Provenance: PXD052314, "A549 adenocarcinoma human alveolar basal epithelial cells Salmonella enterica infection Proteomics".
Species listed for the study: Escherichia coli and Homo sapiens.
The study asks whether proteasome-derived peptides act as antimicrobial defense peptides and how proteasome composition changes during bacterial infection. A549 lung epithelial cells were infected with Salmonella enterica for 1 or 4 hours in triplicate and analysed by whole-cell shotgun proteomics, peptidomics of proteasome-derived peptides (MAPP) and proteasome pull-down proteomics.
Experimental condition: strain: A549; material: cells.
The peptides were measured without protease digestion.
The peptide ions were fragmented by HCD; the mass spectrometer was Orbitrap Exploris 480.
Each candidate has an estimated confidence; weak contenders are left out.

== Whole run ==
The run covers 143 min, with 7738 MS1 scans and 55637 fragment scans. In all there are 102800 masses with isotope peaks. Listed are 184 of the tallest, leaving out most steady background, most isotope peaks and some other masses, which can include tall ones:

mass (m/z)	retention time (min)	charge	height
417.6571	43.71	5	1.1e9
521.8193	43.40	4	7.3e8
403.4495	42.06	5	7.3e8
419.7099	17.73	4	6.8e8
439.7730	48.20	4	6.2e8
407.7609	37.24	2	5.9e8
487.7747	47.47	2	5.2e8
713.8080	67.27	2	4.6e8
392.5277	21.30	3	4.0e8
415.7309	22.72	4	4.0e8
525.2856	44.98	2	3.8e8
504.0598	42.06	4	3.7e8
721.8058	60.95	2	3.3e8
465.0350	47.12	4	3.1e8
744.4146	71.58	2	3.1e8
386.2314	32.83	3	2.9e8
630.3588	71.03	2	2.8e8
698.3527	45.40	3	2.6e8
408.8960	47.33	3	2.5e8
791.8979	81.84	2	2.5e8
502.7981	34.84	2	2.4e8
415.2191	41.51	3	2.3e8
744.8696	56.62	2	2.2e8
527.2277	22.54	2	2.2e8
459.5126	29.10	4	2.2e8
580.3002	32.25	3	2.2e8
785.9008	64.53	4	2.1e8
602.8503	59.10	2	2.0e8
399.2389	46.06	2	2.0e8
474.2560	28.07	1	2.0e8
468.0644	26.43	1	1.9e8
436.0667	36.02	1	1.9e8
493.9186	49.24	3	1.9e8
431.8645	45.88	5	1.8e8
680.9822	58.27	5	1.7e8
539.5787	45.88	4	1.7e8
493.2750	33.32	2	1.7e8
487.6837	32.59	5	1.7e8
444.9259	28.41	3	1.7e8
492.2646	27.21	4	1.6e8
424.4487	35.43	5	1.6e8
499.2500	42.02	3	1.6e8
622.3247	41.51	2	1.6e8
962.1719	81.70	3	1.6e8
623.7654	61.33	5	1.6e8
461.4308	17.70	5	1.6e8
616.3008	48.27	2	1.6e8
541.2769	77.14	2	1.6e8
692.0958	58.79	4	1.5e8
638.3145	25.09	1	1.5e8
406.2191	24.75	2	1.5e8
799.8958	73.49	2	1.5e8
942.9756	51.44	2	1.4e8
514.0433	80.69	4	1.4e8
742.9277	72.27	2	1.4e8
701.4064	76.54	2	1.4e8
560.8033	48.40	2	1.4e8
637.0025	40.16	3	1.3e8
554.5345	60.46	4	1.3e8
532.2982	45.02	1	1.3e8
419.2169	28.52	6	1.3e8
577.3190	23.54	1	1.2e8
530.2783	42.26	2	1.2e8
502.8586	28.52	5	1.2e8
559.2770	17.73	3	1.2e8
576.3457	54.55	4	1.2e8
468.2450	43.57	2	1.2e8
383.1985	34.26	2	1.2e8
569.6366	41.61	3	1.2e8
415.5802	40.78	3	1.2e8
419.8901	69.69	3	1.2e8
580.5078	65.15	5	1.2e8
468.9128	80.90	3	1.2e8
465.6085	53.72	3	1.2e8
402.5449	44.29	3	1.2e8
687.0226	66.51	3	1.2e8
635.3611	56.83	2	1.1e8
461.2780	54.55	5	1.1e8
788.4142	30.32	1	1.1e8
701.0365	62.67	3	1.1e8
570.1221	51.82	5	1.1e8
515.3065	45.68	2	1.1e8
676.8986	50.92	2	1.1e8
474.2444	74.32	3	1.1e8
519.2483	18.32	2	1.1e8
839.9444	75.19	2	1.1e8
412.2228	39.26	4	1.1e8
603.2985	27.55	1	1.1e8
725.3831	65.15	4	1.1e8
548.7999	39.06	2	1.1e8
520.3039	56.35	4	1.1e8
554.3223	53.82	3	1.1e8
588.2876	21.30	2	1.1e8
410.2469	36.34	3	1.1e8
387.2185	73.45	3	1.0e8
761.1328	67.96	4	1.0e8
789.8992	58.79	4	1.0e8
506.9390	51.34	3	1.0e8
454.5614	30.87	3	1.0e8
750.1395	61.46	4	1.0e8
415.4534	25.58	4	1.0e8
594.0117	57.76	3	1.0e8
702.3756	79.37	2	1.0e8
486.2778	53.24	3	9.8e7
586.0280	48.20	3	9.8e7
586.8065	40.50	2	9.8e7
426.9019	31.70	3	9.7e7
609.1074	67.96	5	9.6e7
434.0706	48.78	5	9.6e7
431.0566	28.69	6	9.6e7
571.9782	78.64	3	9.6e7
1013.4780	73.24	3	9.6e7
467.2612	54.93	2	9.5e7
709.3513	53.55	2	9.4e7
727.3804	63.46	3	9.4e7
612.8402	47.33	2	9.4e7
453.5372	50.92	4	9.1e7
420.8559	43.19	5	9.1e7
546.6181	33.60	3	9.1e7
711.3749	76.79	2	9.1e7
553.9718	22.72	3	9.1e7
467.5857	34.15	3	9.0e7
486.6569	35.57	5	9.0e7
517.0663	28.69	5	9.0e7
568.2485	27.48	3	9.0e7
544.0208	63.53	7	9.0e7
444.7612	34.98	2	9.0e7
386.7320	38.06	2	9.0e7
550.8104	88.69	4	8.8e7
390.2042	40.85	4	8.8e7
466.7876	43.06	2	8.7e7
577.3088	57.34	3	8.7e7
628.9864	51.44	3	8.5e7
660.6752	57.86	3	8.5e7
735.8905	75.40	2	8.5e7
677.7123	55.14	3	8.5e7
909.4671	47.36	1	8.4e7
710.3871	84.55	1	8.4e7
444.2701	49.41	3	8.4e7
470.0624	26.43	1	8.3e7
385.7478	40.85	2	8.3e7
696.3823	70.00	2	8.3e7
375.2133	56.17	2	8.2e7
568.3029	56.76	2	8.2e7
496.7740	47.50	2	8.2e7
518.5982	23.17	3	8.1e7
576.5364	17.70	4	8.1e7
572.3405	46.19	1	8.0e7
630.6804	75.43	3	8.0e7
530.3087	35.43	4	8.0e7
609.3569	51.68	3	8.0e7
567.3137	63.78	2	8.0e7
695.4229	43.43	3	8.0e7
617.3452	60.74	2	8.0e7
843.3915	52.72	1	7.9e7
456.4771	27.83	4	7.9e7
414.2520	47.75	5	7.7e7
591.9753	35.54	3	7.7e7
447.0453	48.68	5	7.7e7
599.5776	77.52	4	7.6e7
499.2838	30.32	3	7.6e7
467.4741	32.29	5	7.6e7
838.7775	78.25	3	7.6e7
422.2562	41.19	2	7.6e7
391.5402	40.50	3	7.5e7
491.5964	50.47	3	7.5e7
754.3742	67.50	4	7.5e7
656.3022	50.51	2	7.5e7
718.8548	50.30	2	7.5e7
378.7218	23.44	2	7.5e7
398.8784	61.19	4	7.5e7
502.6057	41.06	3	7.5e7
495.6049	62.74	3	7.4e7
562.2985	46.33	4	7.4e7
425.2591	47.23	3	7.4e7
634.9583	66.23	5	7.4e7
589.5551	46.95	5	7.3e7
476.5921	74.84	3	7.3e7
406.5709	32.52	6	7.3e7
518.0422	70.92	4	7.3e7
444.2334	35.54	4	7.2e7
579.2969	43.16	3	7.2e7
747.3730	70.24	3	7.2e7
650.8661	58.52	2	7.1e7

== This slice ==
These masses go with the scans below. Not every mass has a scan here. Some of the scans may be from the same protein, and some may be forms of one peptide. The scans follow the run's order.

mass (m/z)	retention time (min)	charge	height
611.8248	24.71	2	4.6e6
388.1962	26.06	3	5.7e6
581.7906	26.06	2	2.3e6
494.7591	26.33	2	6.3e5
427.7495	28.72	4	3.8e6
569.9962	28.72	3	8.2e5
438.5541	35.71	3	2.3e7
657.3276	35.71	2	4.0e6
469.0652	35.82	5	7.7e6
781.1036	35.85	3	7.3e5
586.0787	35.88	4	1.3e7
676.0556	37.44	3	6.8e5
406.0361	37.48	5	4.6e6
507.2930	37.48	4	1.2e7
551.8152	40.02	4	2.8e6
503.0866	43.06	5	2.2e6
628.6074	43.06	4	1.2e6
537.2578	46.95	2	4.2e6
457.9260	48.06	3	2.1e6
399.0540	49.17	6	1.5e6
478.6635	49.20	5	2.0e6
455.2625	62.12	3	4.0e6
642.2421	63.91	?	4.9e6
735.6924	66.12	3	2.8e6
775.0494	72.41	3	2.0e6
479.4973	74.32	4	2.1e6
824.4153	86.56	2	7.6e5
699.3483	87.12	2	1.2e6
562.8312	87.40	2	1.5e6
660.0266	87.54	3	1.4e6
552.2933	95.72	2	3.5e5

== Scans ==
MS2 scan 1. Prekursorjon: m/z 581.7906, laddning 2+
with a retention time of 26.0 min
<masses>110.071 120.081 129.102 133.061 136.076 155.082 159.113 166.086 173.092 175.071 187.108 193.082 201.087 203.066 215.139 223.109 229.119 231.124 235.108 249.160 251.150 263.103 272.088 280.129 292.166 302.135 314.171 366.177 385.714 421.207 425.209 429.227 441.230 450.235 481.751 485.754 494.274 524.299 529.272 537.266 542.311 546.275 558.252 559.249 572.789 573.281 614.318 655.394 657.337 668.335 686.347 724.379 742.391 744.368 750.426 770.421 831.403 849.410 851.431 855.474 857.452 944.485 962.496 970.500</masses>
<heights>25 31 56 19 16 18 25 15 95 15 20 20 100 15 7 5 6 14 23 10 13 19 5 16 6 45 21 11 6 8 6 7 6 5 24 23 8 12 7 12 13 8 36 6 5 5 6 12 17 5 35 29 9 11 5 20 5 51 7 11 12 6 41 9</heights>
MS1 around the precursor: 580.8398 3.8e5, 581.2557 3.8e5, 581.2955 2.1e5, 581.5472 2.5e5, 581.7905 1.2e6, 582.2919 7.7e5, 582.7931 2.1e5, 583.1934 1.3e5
Candidate sequences:
1. AELYKHLDSS	0.99
Peak identities: y2 +SS = 193.08, y5 +HLD = 558.25, y6 +K = 686.35, y7 +Y = 849.41, y7++ = 425.21, y8 +L = 962.50, y8++ = 481.75, y9++ +E = 546.28, b2 +AE = 201.09, b3 +L = 314.17, b6 +YKH = 742.39, b7 +L = 855.47, b8 +D = 970.50, b8++ = 485.75, b9++ +S = 529.27, y2-H2O = 175.07, y6-H2O = 668.34, y7-H2O = 831.40, y8-H2O = 944.49, y9-H2O++ = 537.27, b6-H2O = 724.38, a2 = 173.09, parent-H2O++ = 572.79, parent-NH3++ = 573.28, internal DS = 203.07, internal LD = 229.12, internal HL = 251.15, internal YK = 292.17, internal HLD = 366.18, internal YKH = 429.23, internal KHLD = 494.27, internal LYKH = 542.31, imm. H = 110.07, imm. Y = 136.08

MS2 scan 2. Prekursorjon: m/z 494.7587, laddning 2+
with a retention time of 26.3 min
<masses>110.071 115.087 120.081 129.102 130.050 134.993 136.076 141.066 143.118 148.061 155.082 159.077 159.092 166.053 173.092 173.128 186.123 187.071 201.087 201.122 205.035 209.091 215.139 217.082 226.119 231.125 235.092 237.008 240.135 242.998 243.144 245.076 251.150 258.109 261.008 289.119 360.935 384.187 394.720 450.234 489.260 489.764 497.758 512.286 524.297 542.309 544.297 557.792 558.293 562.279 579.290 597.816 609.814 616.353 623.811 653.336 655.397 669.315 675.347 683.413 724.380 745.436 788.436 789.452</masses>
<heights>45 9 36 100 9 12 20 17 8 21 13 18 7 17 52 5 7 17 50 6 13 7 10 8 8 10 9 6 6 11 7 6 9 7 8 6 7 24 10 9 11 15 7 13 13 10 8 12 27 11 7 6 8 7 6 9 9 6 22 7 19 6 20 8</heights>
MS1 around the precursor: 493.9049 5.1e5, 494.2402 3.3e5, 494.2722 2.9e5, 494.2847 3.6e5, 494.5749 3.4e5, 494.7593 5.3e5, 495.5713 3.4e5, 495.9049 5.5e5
Compared with scan 1, this peptide measures about 174.06 Da lighter. Recurring here: that scan's b2. Moved by the same mass, divided by the ion's charge: scan 1's y5 to 384.19 (y3 here), y6 to 512.29 (y4 here), y7 to 675.35 (y5 here), y8 to 788.44 (y6 here), y8++ to 394.72 (y6++ here).
Candidate sequences:
1. AELYKHLD	0.85
Peak identities: y3 +HLD = 384.19, y4 +K = 512.29, y5 +Y = 675.35, y6 +L = 788.44, y6++ = 394.72, b2 +AE = 201.09, y7-H2O++ = 450.23, b6-H2O = 724.38, a2 = 173.09, internal LYKH = 542.31, imm. H = 110.07, imm. Y = 136.08

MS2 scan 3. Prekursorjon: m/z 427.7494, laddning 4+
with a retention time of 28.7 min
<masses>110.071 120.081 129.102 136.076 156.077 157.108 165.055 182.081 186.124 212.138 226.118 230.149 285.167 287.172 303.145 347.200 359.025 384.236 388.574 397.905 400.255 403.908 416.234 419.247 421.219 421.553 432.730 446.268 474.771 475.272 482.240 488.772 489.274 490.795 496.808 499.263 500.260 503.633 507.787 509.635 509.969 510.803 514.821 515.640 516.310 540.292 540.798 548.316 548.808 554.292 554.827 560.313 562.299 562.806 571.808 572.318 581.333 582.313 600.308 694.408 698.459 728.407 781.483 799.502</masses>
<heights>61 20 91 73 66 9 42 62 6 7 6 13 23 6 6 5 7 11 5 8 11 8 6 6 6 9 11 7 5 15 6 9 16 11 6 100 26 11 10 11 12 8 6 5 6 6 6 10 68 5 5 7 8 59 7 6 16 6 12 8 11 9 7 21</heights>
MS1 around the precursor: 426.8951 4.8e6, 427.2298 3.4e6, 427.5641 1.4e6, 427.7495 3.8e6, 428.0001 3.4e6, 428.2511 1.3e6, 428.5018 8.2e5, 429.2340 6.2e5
Candidate sequences:
1. RQVDTKTGKLKIGTY	0.99
Peak identities: y1 +Y = 182.08, y5 = 581.33, y6 +L = 694.41, y9++ +TGK = 490.80, y11+++ +TK = 403.91, y13+++ +VD = 475.27, b2 +RQ = 285.17, b3 +V = 384.24, b4 +D = 499.26, b5 +T = 600.31, b6 +K = 728.41, b9++ +TGK = 507.79, b11+++ +LK = 419.25, b14+++ +IGT = 509.64, b4-NH3 = 482.24, a5 = 572.32, internal KTG = 287.17, internal TGKL = 400.26, imm. Y = 136.08, b14+++ isotope = 509.97

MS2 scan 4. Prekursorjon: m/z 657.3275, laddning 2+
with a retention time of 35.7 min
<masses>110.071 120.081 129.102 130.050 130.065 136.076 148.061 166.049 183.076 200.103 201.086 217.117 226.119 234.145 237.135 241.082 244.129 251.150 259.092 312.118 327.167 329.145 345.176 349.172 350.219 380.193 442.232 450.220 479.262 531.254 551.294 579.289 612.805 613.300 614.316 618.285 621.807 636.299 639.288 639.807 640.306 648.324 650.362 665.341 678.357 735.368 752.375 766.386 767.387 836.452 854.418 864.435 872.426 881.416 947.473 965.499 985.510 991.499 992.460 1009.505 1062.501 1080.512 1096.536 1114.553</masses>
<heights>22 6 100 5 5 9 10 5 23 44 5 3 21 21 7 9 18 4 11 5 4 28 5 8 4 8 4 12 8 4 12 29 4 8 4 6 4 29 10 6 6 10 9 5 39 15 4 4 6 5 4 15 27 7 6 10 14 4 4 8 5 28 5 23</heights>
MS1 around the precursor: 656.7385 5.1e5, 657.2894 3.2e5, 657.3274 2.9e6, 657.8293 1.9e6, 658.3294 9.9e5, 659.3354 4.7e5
Candidate sequences:
1. AQELHVWTDKS	0.99
Peak identities: y2 +KS = 234.15, y3 +D = 349.17, y4 +T = 450.22, y5 +W = 636.30, y6 +V = 735.37, y7 +H = 872.43, y8 +L = 985.51, y9 +E = 1114.55, y10++ +Q = 621.81, b2 +AQ = 200.10, b3 +E = 329.15, b4 +L = 442.23, b5 +H = 579.29, b6 +V = 678.36, b7 +W = 864.44, b9 +TD = 1080.51, y2-NH3 = 217.12, y5-H2O = 618.29, y7-H2O = 854.42, y9-H2O = 1096.54, y10-H2O++ = 612.81, y10-NH3++ = 613.30, b2-NH3 = 183.08, b3-NH3 = 312.12, b8-H2O = 947.47, b9-H2O = 1062.50, a5 = 551.29, a6 = 650.36, parent-H2O++ = 648.32, internal HV = 237.14, internal DK = 244.13, internal LH = 251.15, internal TDK-H2O = 327.17, internal TDK = 345.18, internal LHV = 350.22, internal ELH = 380.19, internal ELHV = 479.26, internal WTDK = 531.25, imm. H = 110.07

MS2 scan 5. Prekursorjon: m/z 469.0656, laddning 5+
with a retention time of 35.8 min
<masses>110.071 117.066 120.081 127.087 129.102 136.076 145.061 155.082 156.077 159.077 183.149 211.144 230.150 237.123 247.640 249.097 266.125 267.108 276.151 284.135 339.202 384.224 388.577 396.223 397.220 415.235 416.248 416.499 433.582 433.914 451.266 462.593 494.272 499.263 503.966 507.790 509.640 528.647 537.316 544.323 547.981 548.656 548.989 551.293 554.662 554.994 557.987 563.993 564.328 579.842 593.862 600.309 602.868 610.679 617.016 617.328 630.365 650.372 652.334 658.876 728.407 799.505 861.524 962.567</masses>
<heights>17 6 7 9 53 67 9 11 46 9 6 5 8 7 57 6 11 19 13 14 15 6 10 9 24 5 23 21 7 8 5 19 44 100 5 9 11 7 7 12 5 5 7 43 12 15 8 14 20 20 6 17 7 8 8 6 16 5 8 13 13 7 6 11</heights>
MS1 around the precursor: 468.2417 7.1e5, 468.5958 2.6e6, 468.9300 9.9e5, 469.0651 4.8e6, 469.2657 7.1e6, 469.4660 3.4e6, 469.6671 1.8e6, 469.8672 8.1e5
Relative to scan 3, the neutral mass is about 633.32 Da heavier. Shared peaks include that scan's b4, b5, b6, b9++ and b14+++.
Candidate sequences:
1. RQVDTKTGKLKIGTYTGPLQH	0.99
Peak identities: y1 +H = 156.08, y2 +Q = 284.14, y3 +L = 397.22, y4 +P = 494.27, y4++ = 247.64, y5 +G = 551.29, y5++ = 276.15, b4 = 499.26, b5 +T = 600.31, b6 +K = 728.41, b9++ +TGK = 507.79, b10++ +L = 564.33, b14+++ = 509.64, b15+++ +Y = 563.99, y2-H2O = 266.13, y2-NH3 = 267.11, internal GP-CO = 127.09, internal GP = 155.08, internal TG = 159.08, internal PL-CO = 183.15, internal PL = 211.14, internal TK = 230.15, internal PLQ = 339.20, internal GPLQ = 396.22, imm. H = 110.07, imm. Y = 136.08

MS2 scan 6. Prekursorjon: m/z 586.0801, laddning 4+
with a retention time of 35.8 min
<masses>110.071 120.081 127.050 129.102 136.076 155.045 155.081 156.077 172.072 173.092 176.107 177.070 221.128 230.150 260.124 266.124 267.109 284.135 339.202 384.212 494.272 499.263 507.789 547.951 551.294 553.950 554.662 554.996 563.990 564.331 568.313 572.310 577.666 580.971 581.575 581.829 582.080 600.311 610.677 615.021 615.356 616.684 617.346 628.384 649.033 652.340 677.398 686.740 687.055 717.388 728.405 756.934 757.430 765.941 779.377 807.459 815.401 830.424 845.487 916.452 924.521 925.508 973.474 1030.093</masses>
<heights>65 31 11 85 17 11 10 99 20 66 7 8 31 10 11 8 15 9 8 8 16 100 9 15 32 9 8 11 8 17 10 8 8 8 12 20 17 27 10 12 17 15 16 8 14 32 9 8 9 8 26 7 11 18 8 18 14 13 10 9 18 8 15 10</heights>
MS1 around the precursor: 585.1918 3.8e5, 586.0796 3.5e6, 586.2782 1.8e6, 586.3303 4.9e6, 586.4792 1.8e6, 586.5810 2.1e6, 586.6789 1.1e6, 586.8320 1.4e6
Same neutral mass as scan 5, at another charge and at about the same time. Shared peaks include scan 5's b6, b9++, b10++, b15+++, y1, y2, y4 and y5.
Candidate sequences:
1. RQVDTKTGKLKIGTYTGPLQH	0.99
Peak identities: y1 +H = 156.08, y2 +Q = 284.14, y4 +PL = 494.27, y5 +G = 551.29, y6 +T = 652.34, y7 +Y = 815.40, y8 +T = 916.45, y9 +G = 973.47, y14++ = 756.93, y15++ +T = 807.46, y17+++ +TK = 615.02, b4 = 499.26, b5 +T = 600.31, b6 +K = 728.41, b9++ +TGK = 507.79, b10++ +L = 564.33, b11++ +K = 628.38, b15++ = 845.49, b15+++ = 563.99, b17++ +TG = 924.52, b17+++ = 616.68, b18+++ +P = 649.03, y2-H2O = 266.12, y2-NH3 = 267.11, parent-H2O++++ = 581.58, parent-NH3++++ = 581.83, internal GP = 155.08, internal TK = 230.15, internal PLQ = 339.20, imm. H = 110.07, imm. Y = 136.08, parent-NH3++++ isotope = 582.08, y17+++ isotope = 615.36, y14++ isotope = 757.43

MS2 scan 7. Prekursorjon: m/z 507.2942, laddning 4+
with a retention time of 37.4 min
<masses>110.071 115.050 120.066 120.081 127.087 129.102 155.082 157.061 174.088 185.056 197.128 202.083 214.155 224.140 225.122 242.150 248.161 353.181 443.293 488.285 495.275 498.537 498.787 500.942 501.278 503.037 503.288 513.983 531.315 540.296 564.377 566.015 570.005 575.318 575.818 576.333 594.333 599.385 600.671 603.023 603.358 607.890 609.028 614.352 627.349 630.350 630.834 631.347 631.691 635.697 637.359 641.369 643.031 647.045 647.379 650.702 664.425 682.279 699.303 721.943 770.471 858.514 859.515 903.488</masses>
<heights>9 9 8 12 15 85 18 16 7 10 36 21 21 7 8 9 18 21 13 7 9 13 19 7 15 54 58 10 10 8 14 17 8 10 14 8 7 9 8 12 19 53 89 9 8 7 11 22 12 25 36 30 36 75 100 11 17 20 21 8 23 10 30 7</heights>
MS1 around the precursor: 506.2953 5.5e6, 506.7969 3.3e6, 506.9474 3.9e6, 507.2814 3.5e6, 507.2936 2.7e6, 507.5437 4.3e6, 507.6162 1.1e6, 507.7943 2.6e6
Candidate sequences:
1. SNERPDISSIQRRIKKV	0.99
Peak identities: y9++ = 564.38, y10++ +S = 607.89, y11++ +I = 664.43, y11+++ = 443.29, y12++ +D = 721.94, y13++ +P = 770.47, y13+++ = 513.98, y14+++ +R = 566.02, y15+++ +E = 609.03, y16+++ +N = 647.05, b2 +SN = 202.08, b6 = 699.30, b15+++ = 594.33, y10-NH3++ = 599.39, b2-NH3 = 185.06, b6-NH3 = 682.28, a2 = 174.09, parent-NH3++++ = 503.04, parent-NH3++++ isotope = 503.29, y16+++ isotope = 647.38

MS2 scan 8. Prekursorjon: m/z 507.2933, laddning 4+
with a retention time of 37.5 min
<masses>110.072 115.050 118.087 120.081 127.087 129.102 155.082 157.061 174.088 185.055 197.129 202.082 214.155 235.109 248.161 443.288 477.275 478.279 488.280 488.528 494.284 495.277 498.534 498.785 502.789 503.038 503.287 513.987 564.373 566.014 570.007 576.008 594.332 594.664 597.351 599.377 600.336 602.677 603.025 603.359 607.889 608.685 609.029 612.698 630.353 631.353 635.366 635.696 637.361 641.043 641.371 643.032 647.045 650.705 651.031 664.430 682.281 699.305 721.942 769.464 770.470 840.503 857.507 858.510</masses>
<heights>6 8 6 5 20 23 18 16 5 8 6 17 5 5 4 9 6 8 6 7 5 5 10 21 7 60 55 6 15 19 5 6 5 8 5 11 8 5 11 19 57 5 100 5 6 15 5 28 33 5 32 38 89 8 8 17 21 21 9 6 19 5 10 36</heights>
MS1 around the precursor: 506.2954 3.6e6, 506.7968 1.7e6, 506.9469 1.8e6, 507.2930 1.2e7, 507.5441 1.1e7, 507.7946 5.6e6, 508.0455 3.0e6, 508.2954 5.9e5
Same precursor as scan 7 and at about the same time. Recurring here: that scan's y11++, y11+++, y12++, y13++, y13+++, y14+++, y15+++ and y16+++.
Candidate sequences:
1. SNERPDISSIQRRIKKV	0.99
Peak identities: y1 +V = 118.09, y9++ = 564.37, y10++ +S = 607.89, y11++ +I = 664.43, y11+++ = 443.29, y12++ +D = 721.94, y13++ +P = 770.47, y13+++ = 513.99, y14+++ +R = 566.01, y15+++ +E = 609.03, y16+++ +N = 647.05, b2 +SN = 202.08, b6 = 699.31, b15+++ = 594.33, y10-NH3++ = 599.38, b2-NH3 = 185.06, b4-H2O++ = 235.11, b6-NH3 = 682.28, a2 = 174.09, parent-H2O++++ = 502.79, parent-NH3++++ = 503.04, parent-NH3++++ isotope = 503.29, b15+++ isotope = 594.66

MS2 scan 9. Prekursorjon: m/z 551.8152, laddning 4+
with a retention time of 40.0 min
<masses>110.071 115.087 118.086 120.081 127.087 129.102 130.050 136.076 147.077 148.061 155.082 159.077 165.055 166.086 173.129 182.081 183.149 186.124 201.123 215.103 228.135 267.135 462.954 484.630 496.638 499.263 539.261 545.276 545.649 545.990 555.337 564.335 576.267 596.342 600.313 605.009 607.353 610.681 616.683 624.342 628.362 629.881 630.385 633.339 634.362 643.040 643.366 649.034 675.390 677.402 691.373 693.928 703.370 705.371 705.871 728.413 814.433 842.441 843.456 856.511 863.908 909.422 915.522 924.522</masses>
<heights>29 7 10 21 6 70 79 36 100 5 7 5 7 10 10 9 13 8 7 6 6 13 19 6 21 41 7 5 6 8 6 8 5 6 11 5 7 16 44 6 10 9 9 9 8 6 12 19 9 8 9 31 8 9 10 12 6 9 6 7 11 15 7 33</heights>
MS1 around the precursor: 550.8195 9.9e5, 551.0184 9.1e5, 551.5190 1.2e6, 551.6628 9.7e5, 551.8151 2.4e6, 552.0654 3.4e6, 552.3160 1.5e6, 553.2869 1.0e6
Relative to scan 6, the neutral mass is about 137.06 Da lighter. Recurring here: that scan's b4, b5, b6, b10++, b17++, b17+++ and b18+++. Shifted by that mass: that scan's y2 to 147.08 (y1 here).
Candidate sequences:
1. RQVDTKTGKLKIGTYTGPLQ	0.90
Peak identities: y1 +Q = 147.08, b4 = 499.26, b5 +T = 600.31, b6 +K = 728.41, b10++ = 564.34, b17++ = 924.52, b17+++ = 616.68, b18+++ +P = 649.03, y1-NH3 = 130.05, b17-H2O++ = 915.52, internal GP-CO = 127.09, internal GP = 155.08, internal TG = 159.08, internal GK = 186.12, internal VD = 215.10, internal QV = 228.14, imm. Y = 136.08

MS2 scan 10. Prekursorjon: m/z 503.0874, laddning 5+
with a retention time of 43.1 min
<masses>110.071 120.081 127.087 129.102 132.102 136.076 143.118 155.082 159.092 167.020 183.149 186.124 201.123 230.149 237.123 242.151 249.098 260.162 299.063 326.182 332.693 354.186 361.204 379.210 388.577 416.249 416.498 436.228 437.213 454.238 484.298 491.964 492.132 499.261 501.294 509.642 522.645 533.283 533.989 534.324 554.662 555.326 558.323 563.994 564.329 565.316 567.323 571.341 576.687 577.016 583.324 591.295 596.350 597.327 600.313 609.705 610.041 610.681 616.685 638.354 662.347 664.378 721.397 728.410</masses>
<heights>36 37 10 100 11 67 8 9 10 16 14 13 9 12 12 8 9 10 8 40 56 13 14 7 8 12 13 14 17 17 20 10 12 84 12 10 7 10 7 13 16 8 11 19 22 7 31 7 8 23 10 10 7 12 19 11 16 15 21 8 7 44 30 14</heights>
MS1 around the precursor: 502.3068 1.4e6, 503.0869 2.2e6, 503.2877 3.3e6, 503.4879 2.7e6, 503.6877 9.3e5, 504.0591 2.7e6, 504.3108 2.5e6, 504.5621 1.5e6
Compared with scan 5, the neutral mass is about 170.11 Da heavier. Shared peaks include scan 5's b4, b5, b6, b10++, b14+++ and b15+++. Moved by the same mass, divided by the ion's charge: scan 5's y1 to 326.18 (y3 here), y2 to 454.24 (y4 here), y3 to 567.32 (y5 here), y4 to 664.38 (y6 here), y4++ to 332.69 (y6++ here).
Candidate sequences:
1. RQVDTKTGKLKIGTYTGPLQHGI	0.99
Peak identities: y1 +I = 132.10, y3 +HG = 326.18, y4 +Q = 454.24, y5 +L = 567.32, y6 +P = 664.38, y6++ = 332.69, y7 +G = 721.40, y7++ = 361.20, b4 = 499.26, b5 +T = 600.31, b6 +K = 728.41, b10++ = 564.33, b14+++ = 509.64, b15+++ +Y = 563.99, b17+++ +TG = 616.69, y4-H2O = 436.23, y4-NH3 = 437.21, b10-H2O++ = 555.33, internal GP-CO = 127.09, internal GP = 155.08, internal GK = 186.12, internal TK = 230.15, internal LQ = 242.15, internal LQH = 379.21, internal PLQHG = 533.28, imm. H = 110.07, imm. Y = 136.08

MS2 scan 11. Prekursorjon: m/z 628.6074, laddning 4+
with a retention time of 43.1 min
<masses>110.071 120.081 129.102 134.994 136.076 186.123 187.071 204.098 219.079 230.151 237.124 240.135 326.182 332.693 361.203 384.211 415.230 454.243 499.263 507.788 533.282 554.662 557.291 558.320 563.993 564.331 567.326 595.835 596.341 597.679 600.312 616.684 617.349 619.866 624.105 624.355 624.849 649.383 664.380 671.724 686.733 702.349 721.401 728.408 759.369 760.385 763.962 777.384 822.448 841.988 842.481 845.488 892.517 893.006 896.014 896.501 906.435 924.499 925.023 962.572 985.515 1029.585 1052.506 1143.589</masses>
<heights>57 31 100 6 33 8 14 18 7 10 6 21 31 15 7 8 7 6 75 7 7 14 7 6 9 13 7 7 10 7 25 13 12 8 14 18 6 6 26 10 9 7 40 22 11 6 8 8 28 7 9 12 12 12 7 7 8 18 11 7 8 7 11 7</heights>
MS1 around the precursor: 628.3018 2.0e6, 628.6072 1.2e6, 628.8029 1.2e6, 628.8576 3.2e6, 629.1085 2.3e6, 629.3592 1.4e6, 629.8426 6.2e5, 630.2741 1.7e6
Same neutral mass as scan 10, at another charge and at about the same time. Recurring here: scan 10's b17+++, y3, y4, y5, y6, y6++, y7 and y7++.
Candidate sequences:
1. RQVDTKTGKLKIGTYTGPLQHGI	0.99
Peak identities: y3 +HGI = 326.18, y4 +Q = 454.24, y5 +L = 567.33, y6 +P = 664.38, y6++ = 332.69, y7 +G = 721.40, y7++ = 361.20, y8 +T = 822.45, y9 +Y = 985.52, y11 +GT = 1143.59, y16++ = 841.99, y17++ +T = 892.52, y19+++ +TK = 671.72, b4 = 499.26, b5 +T = 600.31, b6 +K = 728.41, b7++ +T = 415.23, b9++ +GK = 507.79, b10++ +L = 564.33, b14++ = 763.96, b15++ +Y = 845.49, b15+++ = 563.99, b16++ +T = 896.01, b16+++ = 597.68, b17+++ +G = 616.68, b19++ +PL = 1029.59, b19+++ = 686.73, b11-NH3++ = 619.87, parent-H2O++++ = 624.11, parent-NH3++++ = 624.36, internal GK = 186.12, internal TK = 230.15, internal PLQHG = 533.28, imm. H = 110.07, imm. Y = 136.08

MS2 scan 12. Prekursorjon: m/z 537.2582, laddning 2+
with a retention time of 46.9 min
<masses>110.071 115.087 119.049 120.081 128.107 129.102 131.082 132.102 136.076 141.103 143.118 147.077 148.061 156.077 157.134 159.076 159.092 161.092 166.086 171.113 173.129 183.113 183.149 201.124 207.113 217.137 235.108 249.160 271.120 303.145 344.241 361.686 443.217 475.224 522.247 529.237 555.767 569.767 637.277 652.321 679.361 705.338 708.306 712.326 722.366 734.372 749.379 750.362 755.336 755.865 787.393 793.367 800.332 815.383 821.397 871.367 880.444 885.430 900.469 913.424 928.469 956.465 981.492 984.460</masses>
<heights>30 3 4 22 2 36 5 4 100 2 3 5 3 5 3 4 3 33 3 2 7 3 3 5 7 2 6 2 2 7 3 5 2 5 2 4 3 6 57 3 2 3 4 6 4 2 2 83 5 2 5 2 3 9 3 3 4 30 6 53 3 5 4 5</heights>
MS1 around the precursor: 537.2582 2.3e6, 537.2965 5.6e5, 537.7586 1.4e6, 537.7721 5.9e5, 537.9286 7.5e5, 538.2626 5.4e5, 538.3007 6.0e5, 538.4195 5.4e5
Candidate sequences:
1. MRYADLYAA	0.99
Peak identities: y2 +AA = 161.09, b4 = 522.25, b5 +D = 637.28, b6 +L = 750.36, b7 +Y = 913.42, b8 +A = 984.46, b2-NH3 = 271.12, a6 = 722.37, a7 = 885.43, a8 = 956.47, internal YA-CO = 207.11, internal YA = 235.11, imm. Y = 136.08

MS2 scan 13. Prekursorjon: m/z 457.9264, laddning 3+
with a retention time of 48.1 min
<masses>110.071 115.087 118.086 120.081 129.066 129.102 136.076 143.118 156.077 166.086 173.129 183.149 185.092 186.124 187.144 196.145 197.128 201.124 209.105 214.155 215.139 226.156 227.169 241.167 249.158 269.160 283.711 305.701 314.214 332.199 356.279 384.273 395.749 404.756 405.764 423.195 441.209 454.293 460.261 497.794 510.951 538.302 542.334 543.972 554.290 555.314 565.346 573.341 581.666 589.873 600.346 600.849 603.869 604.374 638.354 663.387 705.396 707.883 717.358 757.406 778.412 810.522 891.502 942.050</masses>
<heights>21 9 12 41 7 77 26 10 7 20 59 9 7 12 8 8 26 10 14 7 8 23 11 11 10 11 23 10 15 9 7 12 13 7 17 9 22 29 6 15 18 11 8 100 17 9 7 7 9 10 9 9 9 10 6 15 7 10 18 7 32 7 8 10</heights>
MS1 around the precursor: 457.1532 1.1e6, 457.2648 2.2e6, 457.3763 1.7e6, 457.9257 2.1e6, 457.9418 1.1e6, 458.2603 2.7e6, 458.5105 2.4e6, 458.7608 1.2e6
Candidate sequences:
1. KGKDILYIGDHI	0.99
Peak identities: y2 +HI = 269.16, y4 +GD = 441.21, y5 +I = 554.29, y6 +Y = 717.36, b2 +KG = 186.12, b3 +K = 314.21, b5 +DI = 542.33, y4-H2O = 423.20, imm. H = 110.07, imm. Y = 136.08

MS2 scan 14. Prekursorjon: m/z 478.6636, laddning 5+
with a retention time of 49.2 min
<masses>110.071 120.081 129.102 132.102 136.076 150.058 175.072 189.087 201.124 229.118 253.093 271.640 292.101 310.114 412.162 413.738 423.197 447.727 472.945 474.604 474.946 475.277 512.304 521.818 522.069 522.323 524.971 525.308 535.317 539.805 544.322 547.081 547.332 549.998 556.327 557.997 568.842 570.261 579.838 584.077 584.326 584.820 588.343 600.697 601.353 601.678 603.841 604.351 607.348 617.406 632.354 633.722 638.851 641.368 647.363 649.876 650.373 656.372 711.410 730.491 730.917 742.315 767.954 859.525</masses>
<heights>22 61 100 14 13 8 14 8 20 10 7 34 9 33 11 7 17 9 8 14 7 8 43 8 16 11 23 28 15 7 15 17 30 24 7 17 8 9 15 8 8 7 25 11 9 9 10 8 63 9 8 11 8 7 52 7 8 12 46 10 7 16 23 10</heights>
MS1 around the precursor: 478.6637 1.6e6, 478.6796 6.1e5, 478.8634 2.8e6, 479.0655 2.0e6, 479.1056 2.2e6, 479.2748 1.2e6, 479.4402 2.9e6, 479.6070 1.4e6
Candidate sequences:
1. GDHIFGDILKSKKRQGWRTF	0.99
Peak identities: y8++ = 539.81, y9++ +K = 603.84, y10++ +S = 647.36, y11++ +K = 711.41, y11+++ = 474.60, y12++ +L = 767.95, y12+++ = 512.30, y13+++ +I = 550.00, y14+++ +D = 588.34, y15+++ +G = 607.35, y16+++ +F = 656.37, b3 +GDH = 310.11, b4 +I = 423.20, b5 +F = 570.26, b7 +GD = 742.32, y10-NH3++ = 638.85, b3-H2O = 292.10, internal DI-CO = 201.12, internal DI = 229.12, internal DH = 253.09, imm. H = 110.07, imm. F = 120.08

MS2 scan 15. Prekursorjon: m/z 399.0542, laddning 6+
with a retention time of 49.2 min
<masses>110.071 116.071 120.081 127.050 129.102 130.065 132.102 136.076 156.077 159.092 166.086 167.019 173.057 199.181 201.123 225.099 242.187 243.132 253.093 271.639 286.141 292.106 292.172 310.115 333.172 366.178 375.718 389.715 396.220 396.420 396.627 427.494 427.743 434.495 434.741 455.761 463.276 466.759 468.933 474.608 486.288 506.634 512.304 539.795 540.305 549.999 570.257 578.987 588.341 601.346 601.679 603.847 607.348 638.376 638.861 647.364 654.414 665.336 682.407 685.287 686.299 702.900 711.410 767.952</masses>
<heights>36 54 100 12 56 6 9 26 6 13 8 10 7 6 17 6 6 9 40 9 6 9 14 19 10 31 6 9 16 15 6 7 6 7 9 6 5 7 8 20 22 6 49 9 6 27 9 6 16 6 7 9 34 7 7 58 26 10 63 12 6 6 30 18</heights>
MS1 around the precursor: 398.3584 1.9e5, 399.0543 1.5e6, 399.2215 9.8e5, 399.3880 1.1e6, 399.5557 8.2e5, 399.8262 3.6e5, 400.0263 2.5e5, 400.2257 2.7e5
The same neutral mass as scan 14, at another charge and at about the same time. Recurring here: scan 14's y10++, y11++, y11+++, y12++, y12+++, y13+++, y14+++ and y15+++.
Candidate sequences:
1. GDHIFGDILKSKKRQGWRTF	0.99
Peak identities: y1 +F = 166.09, y8++ = 539.80, y9++ +K = 603.85, y10++ +S = 647.36, y11++ +K = 711.41, y11+++ = 474.61, y12++ +L = 767.95, y12+++ = 512.30, y13+++ +I = 550.00, y14+++ +D = 588.34, y15+++ +G = 607.35, b2 +GD = 173.06, b3 +H = 310.12, y11-NH3++ = 702.90, b3-H2O = 292.11, parent-NH3^6 = 396.22, internal DH-CO = 225.10, internal LK = 242.19, internal DH = 253.09, internal GDI = 286.14, internal DHI = 366.18, imm. H = 110.07, imm. F = 120.08, imm. W = 159.09

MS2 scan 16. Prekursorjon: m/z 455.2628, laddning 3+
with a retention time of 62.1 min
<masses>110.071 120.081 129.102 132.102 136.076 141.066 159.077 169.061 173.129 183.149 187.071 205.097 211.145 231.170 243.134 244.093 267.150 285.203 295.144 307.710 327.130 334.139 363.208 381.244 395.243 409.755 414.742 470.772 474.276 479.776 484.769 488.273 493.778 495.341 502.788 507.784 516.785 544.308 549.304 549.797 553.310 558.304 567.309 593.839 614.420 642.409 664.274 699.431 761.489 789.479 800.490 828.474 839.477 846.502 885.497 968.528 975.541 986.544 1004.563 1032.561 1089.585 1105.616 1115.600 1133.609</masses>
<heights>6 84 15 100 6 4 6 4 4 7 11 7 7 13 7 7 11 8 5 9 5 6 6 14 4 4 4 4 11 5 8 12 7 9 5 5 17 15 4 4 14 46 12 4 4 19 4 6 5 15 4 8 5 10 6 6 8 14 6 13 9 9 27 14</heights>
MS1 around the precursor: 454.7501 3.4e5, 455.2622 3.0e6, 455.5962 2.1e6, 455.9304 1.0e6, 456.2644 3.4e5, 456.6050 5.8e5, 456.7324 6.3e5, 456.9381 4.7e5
Candidate sequences:
1. RKPLFFGEGTVL	0.99
Peak identities: y1 +L = 132.10, y2 +V = 231.17, b2 +RK = 285.20, b4 +PL = 495.34, b5 +F = 642.41, b6 +F = 789.48, b6++ = 395.24, b7 +G = 846.50, b8 +E = 975.54, b8++ = 488.27, b9 +G = 1032.56, b9++ = 516.79, b10 +T = 1133.61, b10++ = 567.31, b9-H2O++ = 507.78, b10-H2O = 1115.60, b10-H2O++ = 558.30, a9 = 1004.56, a10 = 1105.62, internal GT-H2O = 141.07, internal GT = 159.08, internal GE-H2O = 169.06, internal PL-CO = 183.15, internal GE = 187.07, internal FG = 205.10, internal PL = 211.15, internal GEG = 244.09, internal FF-CO = 267.15, internal FF = 295.14, internal FGE = 334.14, imm. F = 120.08

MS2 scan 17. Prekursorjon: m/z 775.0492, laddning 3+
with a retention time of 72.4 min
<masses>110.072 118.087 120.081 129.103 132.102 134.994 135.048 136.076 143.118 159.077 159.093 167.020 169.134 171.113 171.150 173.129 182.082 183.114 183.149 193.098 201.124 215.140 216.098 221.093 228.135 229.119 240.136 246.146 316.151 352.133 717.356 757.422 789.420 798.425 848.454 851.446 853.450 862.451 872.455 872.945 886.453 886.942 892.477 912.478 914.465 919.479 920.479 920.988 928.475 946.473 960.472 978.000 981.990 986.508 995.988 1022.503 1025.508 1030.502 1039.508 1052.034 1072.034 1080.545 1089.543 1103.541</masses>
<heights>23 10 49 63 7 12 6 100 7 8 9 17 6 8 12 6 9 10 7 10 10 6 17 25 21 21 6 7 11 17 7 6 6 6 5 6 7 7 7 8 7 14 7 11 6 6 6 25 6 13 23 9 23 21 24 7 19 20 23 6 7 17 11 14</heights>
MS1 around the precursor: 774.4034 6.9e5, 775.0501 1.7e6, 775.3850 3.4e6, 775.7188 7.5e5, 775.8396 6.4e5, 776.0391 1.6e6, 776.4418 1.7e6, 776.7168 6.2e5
Candidate sequences:
1. YGMMGSLFRSGSRQTLFASQV	0.99
Peak identities: y1 +V = 118.09, y2 +Q = 246.15, y16++ = 892.48, y17++ +G = 920.99, y18++ +M = 986.51, y19++ +M = 1052.03, y20++ +G = 1080.55, b2 +YG = 221.09, b3 +M = 352.13, b16++ = 886.94, b17++ +F = 960.47, b18++ +A = 995.99, b19++ +S = 1039.51, b20++ +Q = 1103.54, y2-H2O = 228.14, y2-NH3 = 229.12, y3-NH3 = 316.15, y17-NH3++ = 912.48, y18-NH3++ = 978.00, y20-NH3++ = 1072.03, b19-H2O++ = 1030.50, a2 = 193.10, internal AS = 159.08, internal SL-CO = 173.13, internal SL-H2O = 183.11, internal SL = 201.12, internal TL = 215.14, internal SQ = 216.10, imm. F = 120.08, imm. Y = 136.08

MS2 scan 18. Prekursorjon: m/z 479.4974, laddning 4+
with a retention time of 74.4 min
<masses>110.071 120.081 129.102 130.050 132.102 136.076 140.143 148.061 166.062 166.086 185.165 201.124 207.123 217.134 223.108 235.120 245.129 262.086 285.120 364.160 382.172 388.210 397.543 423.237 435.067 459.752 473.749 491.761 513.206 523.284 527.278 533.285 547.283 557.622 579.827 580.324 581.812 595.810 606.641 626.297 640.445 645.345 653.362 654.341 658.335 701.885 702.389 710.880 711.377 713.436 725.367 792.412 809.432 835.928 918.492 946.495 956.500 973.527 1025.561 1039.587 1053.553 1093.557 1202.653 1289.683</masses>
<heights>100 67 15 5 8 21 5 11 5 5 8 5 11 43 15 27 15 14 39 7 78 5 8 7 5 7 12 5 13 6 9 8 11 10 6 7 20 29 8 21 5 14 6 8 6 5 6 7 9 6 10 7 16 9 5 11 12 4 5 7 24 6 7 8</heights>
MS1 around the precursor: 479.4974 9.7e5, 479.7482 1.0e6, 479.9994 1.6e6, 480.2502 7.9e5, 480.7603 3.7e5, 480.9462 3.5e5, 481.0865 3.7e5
Candidate sequences:
1. PFSYLFRAAHVLMPHE	0.99
Peak identities: y1 +E = 148.06, y2 +H = 285.12, y3 +P = 382.17, y5 +LM = 626.30, y6 +V = 725.37, y11++ = 654.34, y12++ +L = 710.88, y13++ +Y = 792.41, y14++ +S = 835.93, y14+++ = 557.62, y15+++ +F = 606.64, b2 +PF = 245.13, b8++ = 491.76, b9 +A = 1053.55, b9++ = 527.28, b10++ +H = 595.81, b10+++ = 397.54, b11 +V = 1289.68, b11++ = 645.35, b12++ +L = 701.89, y1-H2O = 130.05, y3-H2O = 364.16, a2 = 217.13, a9 = 1025.56, internal PH-CO = 207.12, internal PH = 235.12, internal YLFR = 580.32, imm. H = 110.07, imm. F = 120.08, imm. Y = 136.08, b12++ isotope = 702.39, y12++ isotope = 711.38

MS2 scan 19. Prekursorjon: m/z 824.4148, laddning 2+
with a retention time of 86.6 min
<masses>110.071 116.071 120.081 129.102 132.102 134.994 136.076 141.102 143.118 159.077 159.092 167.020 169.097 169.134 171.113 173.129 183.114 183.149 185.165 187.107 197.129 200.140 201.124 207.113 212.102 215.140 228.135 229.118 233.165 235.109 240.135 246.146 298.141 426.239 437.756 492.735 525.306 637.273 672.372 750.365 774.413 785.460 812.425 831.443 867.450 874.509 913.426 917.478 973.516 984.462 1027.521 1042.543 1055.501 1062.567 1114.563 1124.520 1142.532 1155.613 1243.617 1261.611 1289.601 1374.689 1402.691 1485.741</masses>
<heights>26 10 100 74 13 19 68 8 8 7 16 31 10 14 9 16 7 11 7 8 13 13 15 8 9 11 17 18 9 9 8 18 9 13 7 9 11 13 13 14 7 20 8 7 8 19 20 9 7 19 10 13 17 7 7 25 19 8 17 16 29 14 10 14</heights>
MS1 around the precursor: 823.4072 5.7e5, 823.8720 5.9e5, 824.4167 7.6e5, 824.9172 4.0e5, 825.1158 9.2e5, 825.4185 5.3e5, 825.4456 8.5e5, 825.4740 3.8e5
Compared with scan 12, this peptide measures about 574.31 Da heavier. Shared peaks include that scan's b5, b6, b7 and b8.
Candidate sequences:
1. MRYADLYAASFINL	0.99
Peak identities: y1 +L = 132.10, y2 +N = 246.15, b5 = 637.27, b6 +L = 750.37, b7 +Y = 913.43, b8 +A = 984.46, b8++ = 492.74, b9 +A = 1055.50, b10 +S = 1142.53, b11 +F = 1289.60, b12 +I = 1402.69, y2-H2O = 228.14, y2-NH3 = 229.12, b10-H2O = 1124.52, a11 = 1261.61, a12 = 1374.69, imm. F = 120.08, imm. Y = 136.08

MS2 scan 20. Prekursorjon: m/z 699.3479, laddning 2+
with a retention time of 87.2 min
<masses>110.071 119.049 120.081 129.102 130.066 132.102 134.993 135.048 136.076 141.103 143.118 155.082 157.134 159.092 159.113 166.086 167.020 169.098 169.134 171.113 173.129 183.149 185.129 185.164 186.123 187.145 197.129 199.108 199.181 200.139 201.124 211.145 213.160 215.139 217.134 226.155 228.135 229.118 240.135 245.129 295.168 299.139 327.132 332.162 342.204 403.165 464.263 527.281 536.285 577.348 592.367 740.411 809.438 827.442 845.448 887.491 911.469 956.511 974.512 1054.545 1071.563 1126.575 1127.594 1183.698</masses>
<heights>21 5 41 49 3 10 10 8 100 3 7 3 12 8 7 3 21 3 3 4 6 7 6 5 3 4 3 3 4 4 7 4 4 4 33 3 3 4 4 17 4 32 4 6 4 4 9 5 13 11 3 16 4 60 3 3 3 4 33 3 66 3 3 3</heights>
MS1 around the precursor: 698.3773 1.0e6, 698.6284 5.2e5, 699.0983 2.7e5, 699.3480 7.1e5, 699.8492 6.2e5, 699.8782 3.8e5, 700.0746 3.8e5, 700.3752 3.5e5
Candidate sequences:
1. YYPFSYLFRAA	0.99
Peak identities: y4 = 464.26, y5 +L = 577.35, y6 +Y = 740.41, y7 +S = 827.44, y8 +F = 974.51, y9 +P = 1071.56, y9++ = 536.29, b2 +YY = 327.13, y7-H2O = 809.44, y9-NH3 = 1054.55, y9-H2O++ = 527.28, a2 = 299.14, internal PF-CO = 217.13, internal PF = 245.13, internal PFS = 332.16, imm. F = 120.08, imm. Y = 136.08

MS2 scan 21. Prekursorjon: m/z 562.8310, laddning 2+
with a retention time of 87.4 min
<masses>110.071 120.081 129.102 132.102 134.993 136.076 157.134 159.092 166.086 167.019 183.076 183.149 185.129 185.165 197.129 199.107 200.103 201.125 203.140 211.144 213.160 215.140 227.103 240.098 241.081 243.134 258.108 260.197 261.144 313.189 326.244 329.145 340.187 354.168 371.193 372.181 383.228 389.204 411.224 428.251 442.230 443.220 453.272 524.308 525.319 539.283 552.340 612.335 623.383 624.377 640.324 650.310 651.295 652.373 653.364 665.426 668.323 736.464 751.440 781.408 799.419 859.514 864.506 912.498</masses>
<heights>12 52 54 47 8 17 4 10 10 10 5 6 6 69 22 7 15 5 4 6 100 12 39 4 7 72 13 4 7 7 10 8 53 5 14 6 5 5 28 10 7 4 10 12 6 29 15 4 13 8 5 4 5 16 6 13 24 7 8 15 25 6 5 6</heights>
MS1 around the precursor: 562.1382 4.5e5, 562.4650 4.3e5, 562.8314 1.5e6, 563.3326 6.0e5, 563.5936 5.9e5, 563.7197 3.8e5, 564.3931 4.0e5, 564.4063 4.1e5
Candidate sequences:
1. LVIPELAQEL	0.99
Peak identities: y1 +L = 132.10, y2 +E = 261.14, y3 +Q = 389.20, y7 = 799.42, y8 +I = 912.50, b2 +LV = 213.16, b3 +I = 326.24, b5 +PE = 552.34, b6 +L = 665.43, b7 +A = 736.46, b8 +Q = 864.51, y2-H2O = 243.13, y3-H2O = 371.19, y3-NH3 = 372.18, y4-H2O = 442.23, y4-NH3 = 443.22, y7-H2O = 781.41, a2 = 185.17, internal LA-CO = 157.13, internal IP-CO = 183.15, internal LA = 185.13, internal PE-CO = 199.11, internal AQ = 200.10, internal IP = 211.14, internal PE = 227.10, internal QE-H2O = 240.10, internal QE = 258.11, internal LAQ = 313.19, internal AQE = 329.15, internal IPE = 340.19, internal PELA = 411.22, internal IPEL = 453.27, internal PELAQ = 539.28, internal PELAQE = 668.32

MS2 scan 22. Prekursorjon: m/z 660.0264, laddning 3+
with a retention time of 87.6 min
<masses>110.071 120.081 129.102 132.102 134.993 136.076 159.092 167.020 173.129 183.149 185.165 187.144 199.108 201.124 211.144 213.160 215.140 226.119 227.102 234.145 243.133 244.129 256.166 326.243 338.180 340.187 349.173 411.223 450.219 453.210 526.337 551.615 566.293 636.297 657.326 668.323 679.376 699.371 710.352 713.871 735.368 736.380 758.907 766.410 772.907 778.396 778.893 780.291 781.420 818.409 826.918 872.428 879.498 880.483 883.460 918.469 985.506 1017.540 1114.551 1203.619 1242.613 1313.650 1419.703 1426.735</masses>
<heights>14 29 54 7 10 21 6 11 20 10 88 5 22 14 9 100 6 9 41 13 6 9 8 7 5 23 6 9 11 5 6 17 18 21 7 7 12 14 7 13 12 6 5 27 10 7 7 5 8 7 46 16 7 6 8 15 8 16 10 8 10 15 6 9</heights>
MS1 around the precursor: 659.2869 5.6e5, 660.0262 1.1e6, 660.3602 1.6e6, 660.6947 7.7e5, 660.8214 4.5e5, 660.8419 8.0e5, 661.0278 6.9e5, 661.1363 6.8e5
Against scan 4, the neutral mass is about 664.42 Da heavier. Shared peaks include scan 4's y2, y3, y4, y5, y6, y7, y8 and y9.
Candidate sequences:
1. LVIPELAQELHVWTDKS	0.99
Peak identities: y2 +KS = 234.15, y3 +D = 349.17, y4 +T = 450.22, y5 +W = 636.30, y6 +V = 735.37, y7 +H = 872.43, y8 +L = 985.51, y9 +E = 1114.55, y10 +Q = 1242.61, y11 +A = 1313.65, y11++ = 657.33, y12 +L = 1426.74, y12++ = 713.87, y13++ +E = 778.40, y14++ +P = 826.92, y14+++ = 551.62, y15++ +I = 883.46, b2 +LV = 213.16, b3 +I = 326.24, y14-NH3++ = 818.41, a2 = 185.17, internal IP-CO = 183.15, internal PE-CO = 199.11, internal IP = 211.14, internal EL-CO = 215.14, internal PE = 227.10, internal EL = 243.13, internal DK = 244.13, internal IPE = 340.19, internal PELA = 411.22, internal PELAQE = 668.32, imm. H = 110.07, imm. W = 159.09, y13++ isotope = 778.89

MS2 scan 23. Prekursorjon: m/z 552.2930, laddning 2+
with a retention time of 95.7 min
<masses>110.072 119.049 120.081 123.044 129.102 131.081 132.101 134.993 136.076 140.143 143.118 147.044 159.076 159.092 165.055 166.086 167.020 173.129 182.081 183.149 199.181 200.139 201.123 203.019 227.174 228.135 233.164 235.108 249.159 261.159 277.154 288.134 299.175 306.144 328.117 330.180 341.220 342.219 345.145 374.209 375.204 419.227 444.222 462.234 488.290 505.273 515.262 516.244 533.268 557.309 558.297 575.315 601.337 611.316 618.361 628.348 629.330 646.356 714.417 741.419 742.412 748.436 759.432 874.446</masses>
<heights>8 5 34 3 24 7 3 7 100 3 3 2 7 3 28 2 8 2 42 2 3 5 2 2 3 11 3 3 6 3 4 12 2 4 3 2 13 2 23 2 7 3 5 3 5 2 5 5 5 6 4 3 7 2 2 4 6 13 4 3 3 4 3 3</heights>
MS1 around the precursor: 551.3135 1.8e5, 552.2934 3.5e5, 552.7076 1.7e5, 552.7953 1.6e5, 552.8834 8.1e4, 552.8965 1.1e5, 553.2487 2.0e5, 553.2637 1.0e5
Candidate sequences:
1. ASFINLLYY	0.99
Peak identities: y1 +Y = 182.08, y2 +Y = 345.15, b2 +AS = 159.08, b3 +F = 306.14, b4 +I = 419.23, b5 +N = 533.27, b6 +L = 646.36, b7 +L = 759.43, b3-H2O = 288.13, b5-H2O = 515.26, b5-NH3 = 516.24, b6-H2O = 628.35, b6-NH3 = 629.33, b7-H2O = 741.42, b7-NH3 = 742.41, a2 = 131.08, a5 = 505.27, a6 = 618.36, internal LL-CO = 199.18, internal IN-CO = 200.14, internal LL = 227.17, internal IN = 228.14, internal FI-CO = 233.16, internal SF = 235.11, internal LY-CO = 249.16, internal FI = 261.16, internal LY = 277.15, internal INL = 341.22, internal FIN = 375.20, internal SFIN = 462.23, imm. F = 120.08, imm. Y = 136.08

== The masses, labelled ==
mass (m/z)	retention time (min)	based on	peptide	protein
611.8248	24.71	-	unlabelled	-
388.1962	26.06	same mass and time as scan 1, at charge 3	AELYKHLDSS	NT5C2
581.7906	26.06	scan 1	AELYKHLDSS	NT5C2
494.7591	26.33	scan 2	AELYKHLD	NT5C2
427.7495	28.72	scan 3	RQVDTKTGKLKIGTY	NT5C2
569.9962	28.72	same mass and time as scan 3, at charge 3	RQVDTKTGKLKIGTY	NT5C2
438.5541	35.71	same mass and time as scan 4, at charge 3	AQELHVWTDKS	NT5C2
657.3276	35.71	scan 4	AQELHVWTDKS	NT5C2
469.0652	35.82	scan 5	RQVDTKTGKLKIGTYTGPLQH	NT5C2
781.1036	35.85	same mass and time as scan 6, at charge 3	RQVDTKTGKLKIGTYTGPLQH	NT5C2
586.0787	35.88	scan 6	RQVDTKTGKLKIGTYTGPLQH	NT5C2
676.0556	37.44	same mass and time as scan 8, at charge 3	SNERPDISSIQRRIKKV	NT5C2
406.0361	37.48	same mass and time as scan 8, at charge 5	SNERPDISSIQRRIKKV	NT5C2
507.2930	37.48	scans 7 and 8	SNERPDISSIQRRIKKV	NT5C2
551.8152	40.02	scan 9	RQVDTKTGKLKIGTYTGPLQ	NT5C2
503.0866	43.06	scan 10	RQVDTKTGKLKIGTYTGPLQHGI	NT5C2
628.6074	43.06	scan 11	RQVDTKTGKLKIGTYTGPLQHGI	NT5C2
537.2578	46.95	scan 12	MRYADLYAA	NT5C2
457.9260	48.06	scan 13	KGKDILYIGDHI	NT5C2
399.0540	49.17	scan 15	GDHIFGDILKSKKRQGWRTF	NT5C2
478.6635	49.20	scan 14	GDHIFGDILKSKKRQGWRTF	NT5C2
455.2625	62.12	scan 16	RKPLFFGEGTVL	NT5C2
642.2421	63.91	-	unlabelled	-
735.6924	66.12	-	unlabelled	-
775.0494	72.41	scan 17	YGMMGSLFRSGSRQTLFASQV	NT5C2
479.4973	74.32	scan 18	PFSYLFRAAHVLMPHE	NT5C2
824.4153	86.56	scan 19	MRYADLYAASFINL	NT5C2
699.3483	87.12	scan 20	YYPFSYLFRAA	NT5C2
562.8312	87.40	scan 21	LVIPELAQEL	NT5C2
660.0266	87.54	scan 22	LVIPELAQELHVWTDKS	NT5C2
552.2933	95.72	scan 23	ASFINLLYY	NT5C2

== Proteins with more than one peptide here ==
- Scans 1, 2, 3, 4, 5, 6, 7, 8, 9, 10, 11, 12, 13, 14, 15, 16, 17, 18, 19, 20, 21, 22 and 23: 19 peptides of Cytosolic purine 5'-nucleotidase (NT5C2, P49902). These scans cover residues 291-325, 342-386, 400-426 and 434-487 of its 561 residues.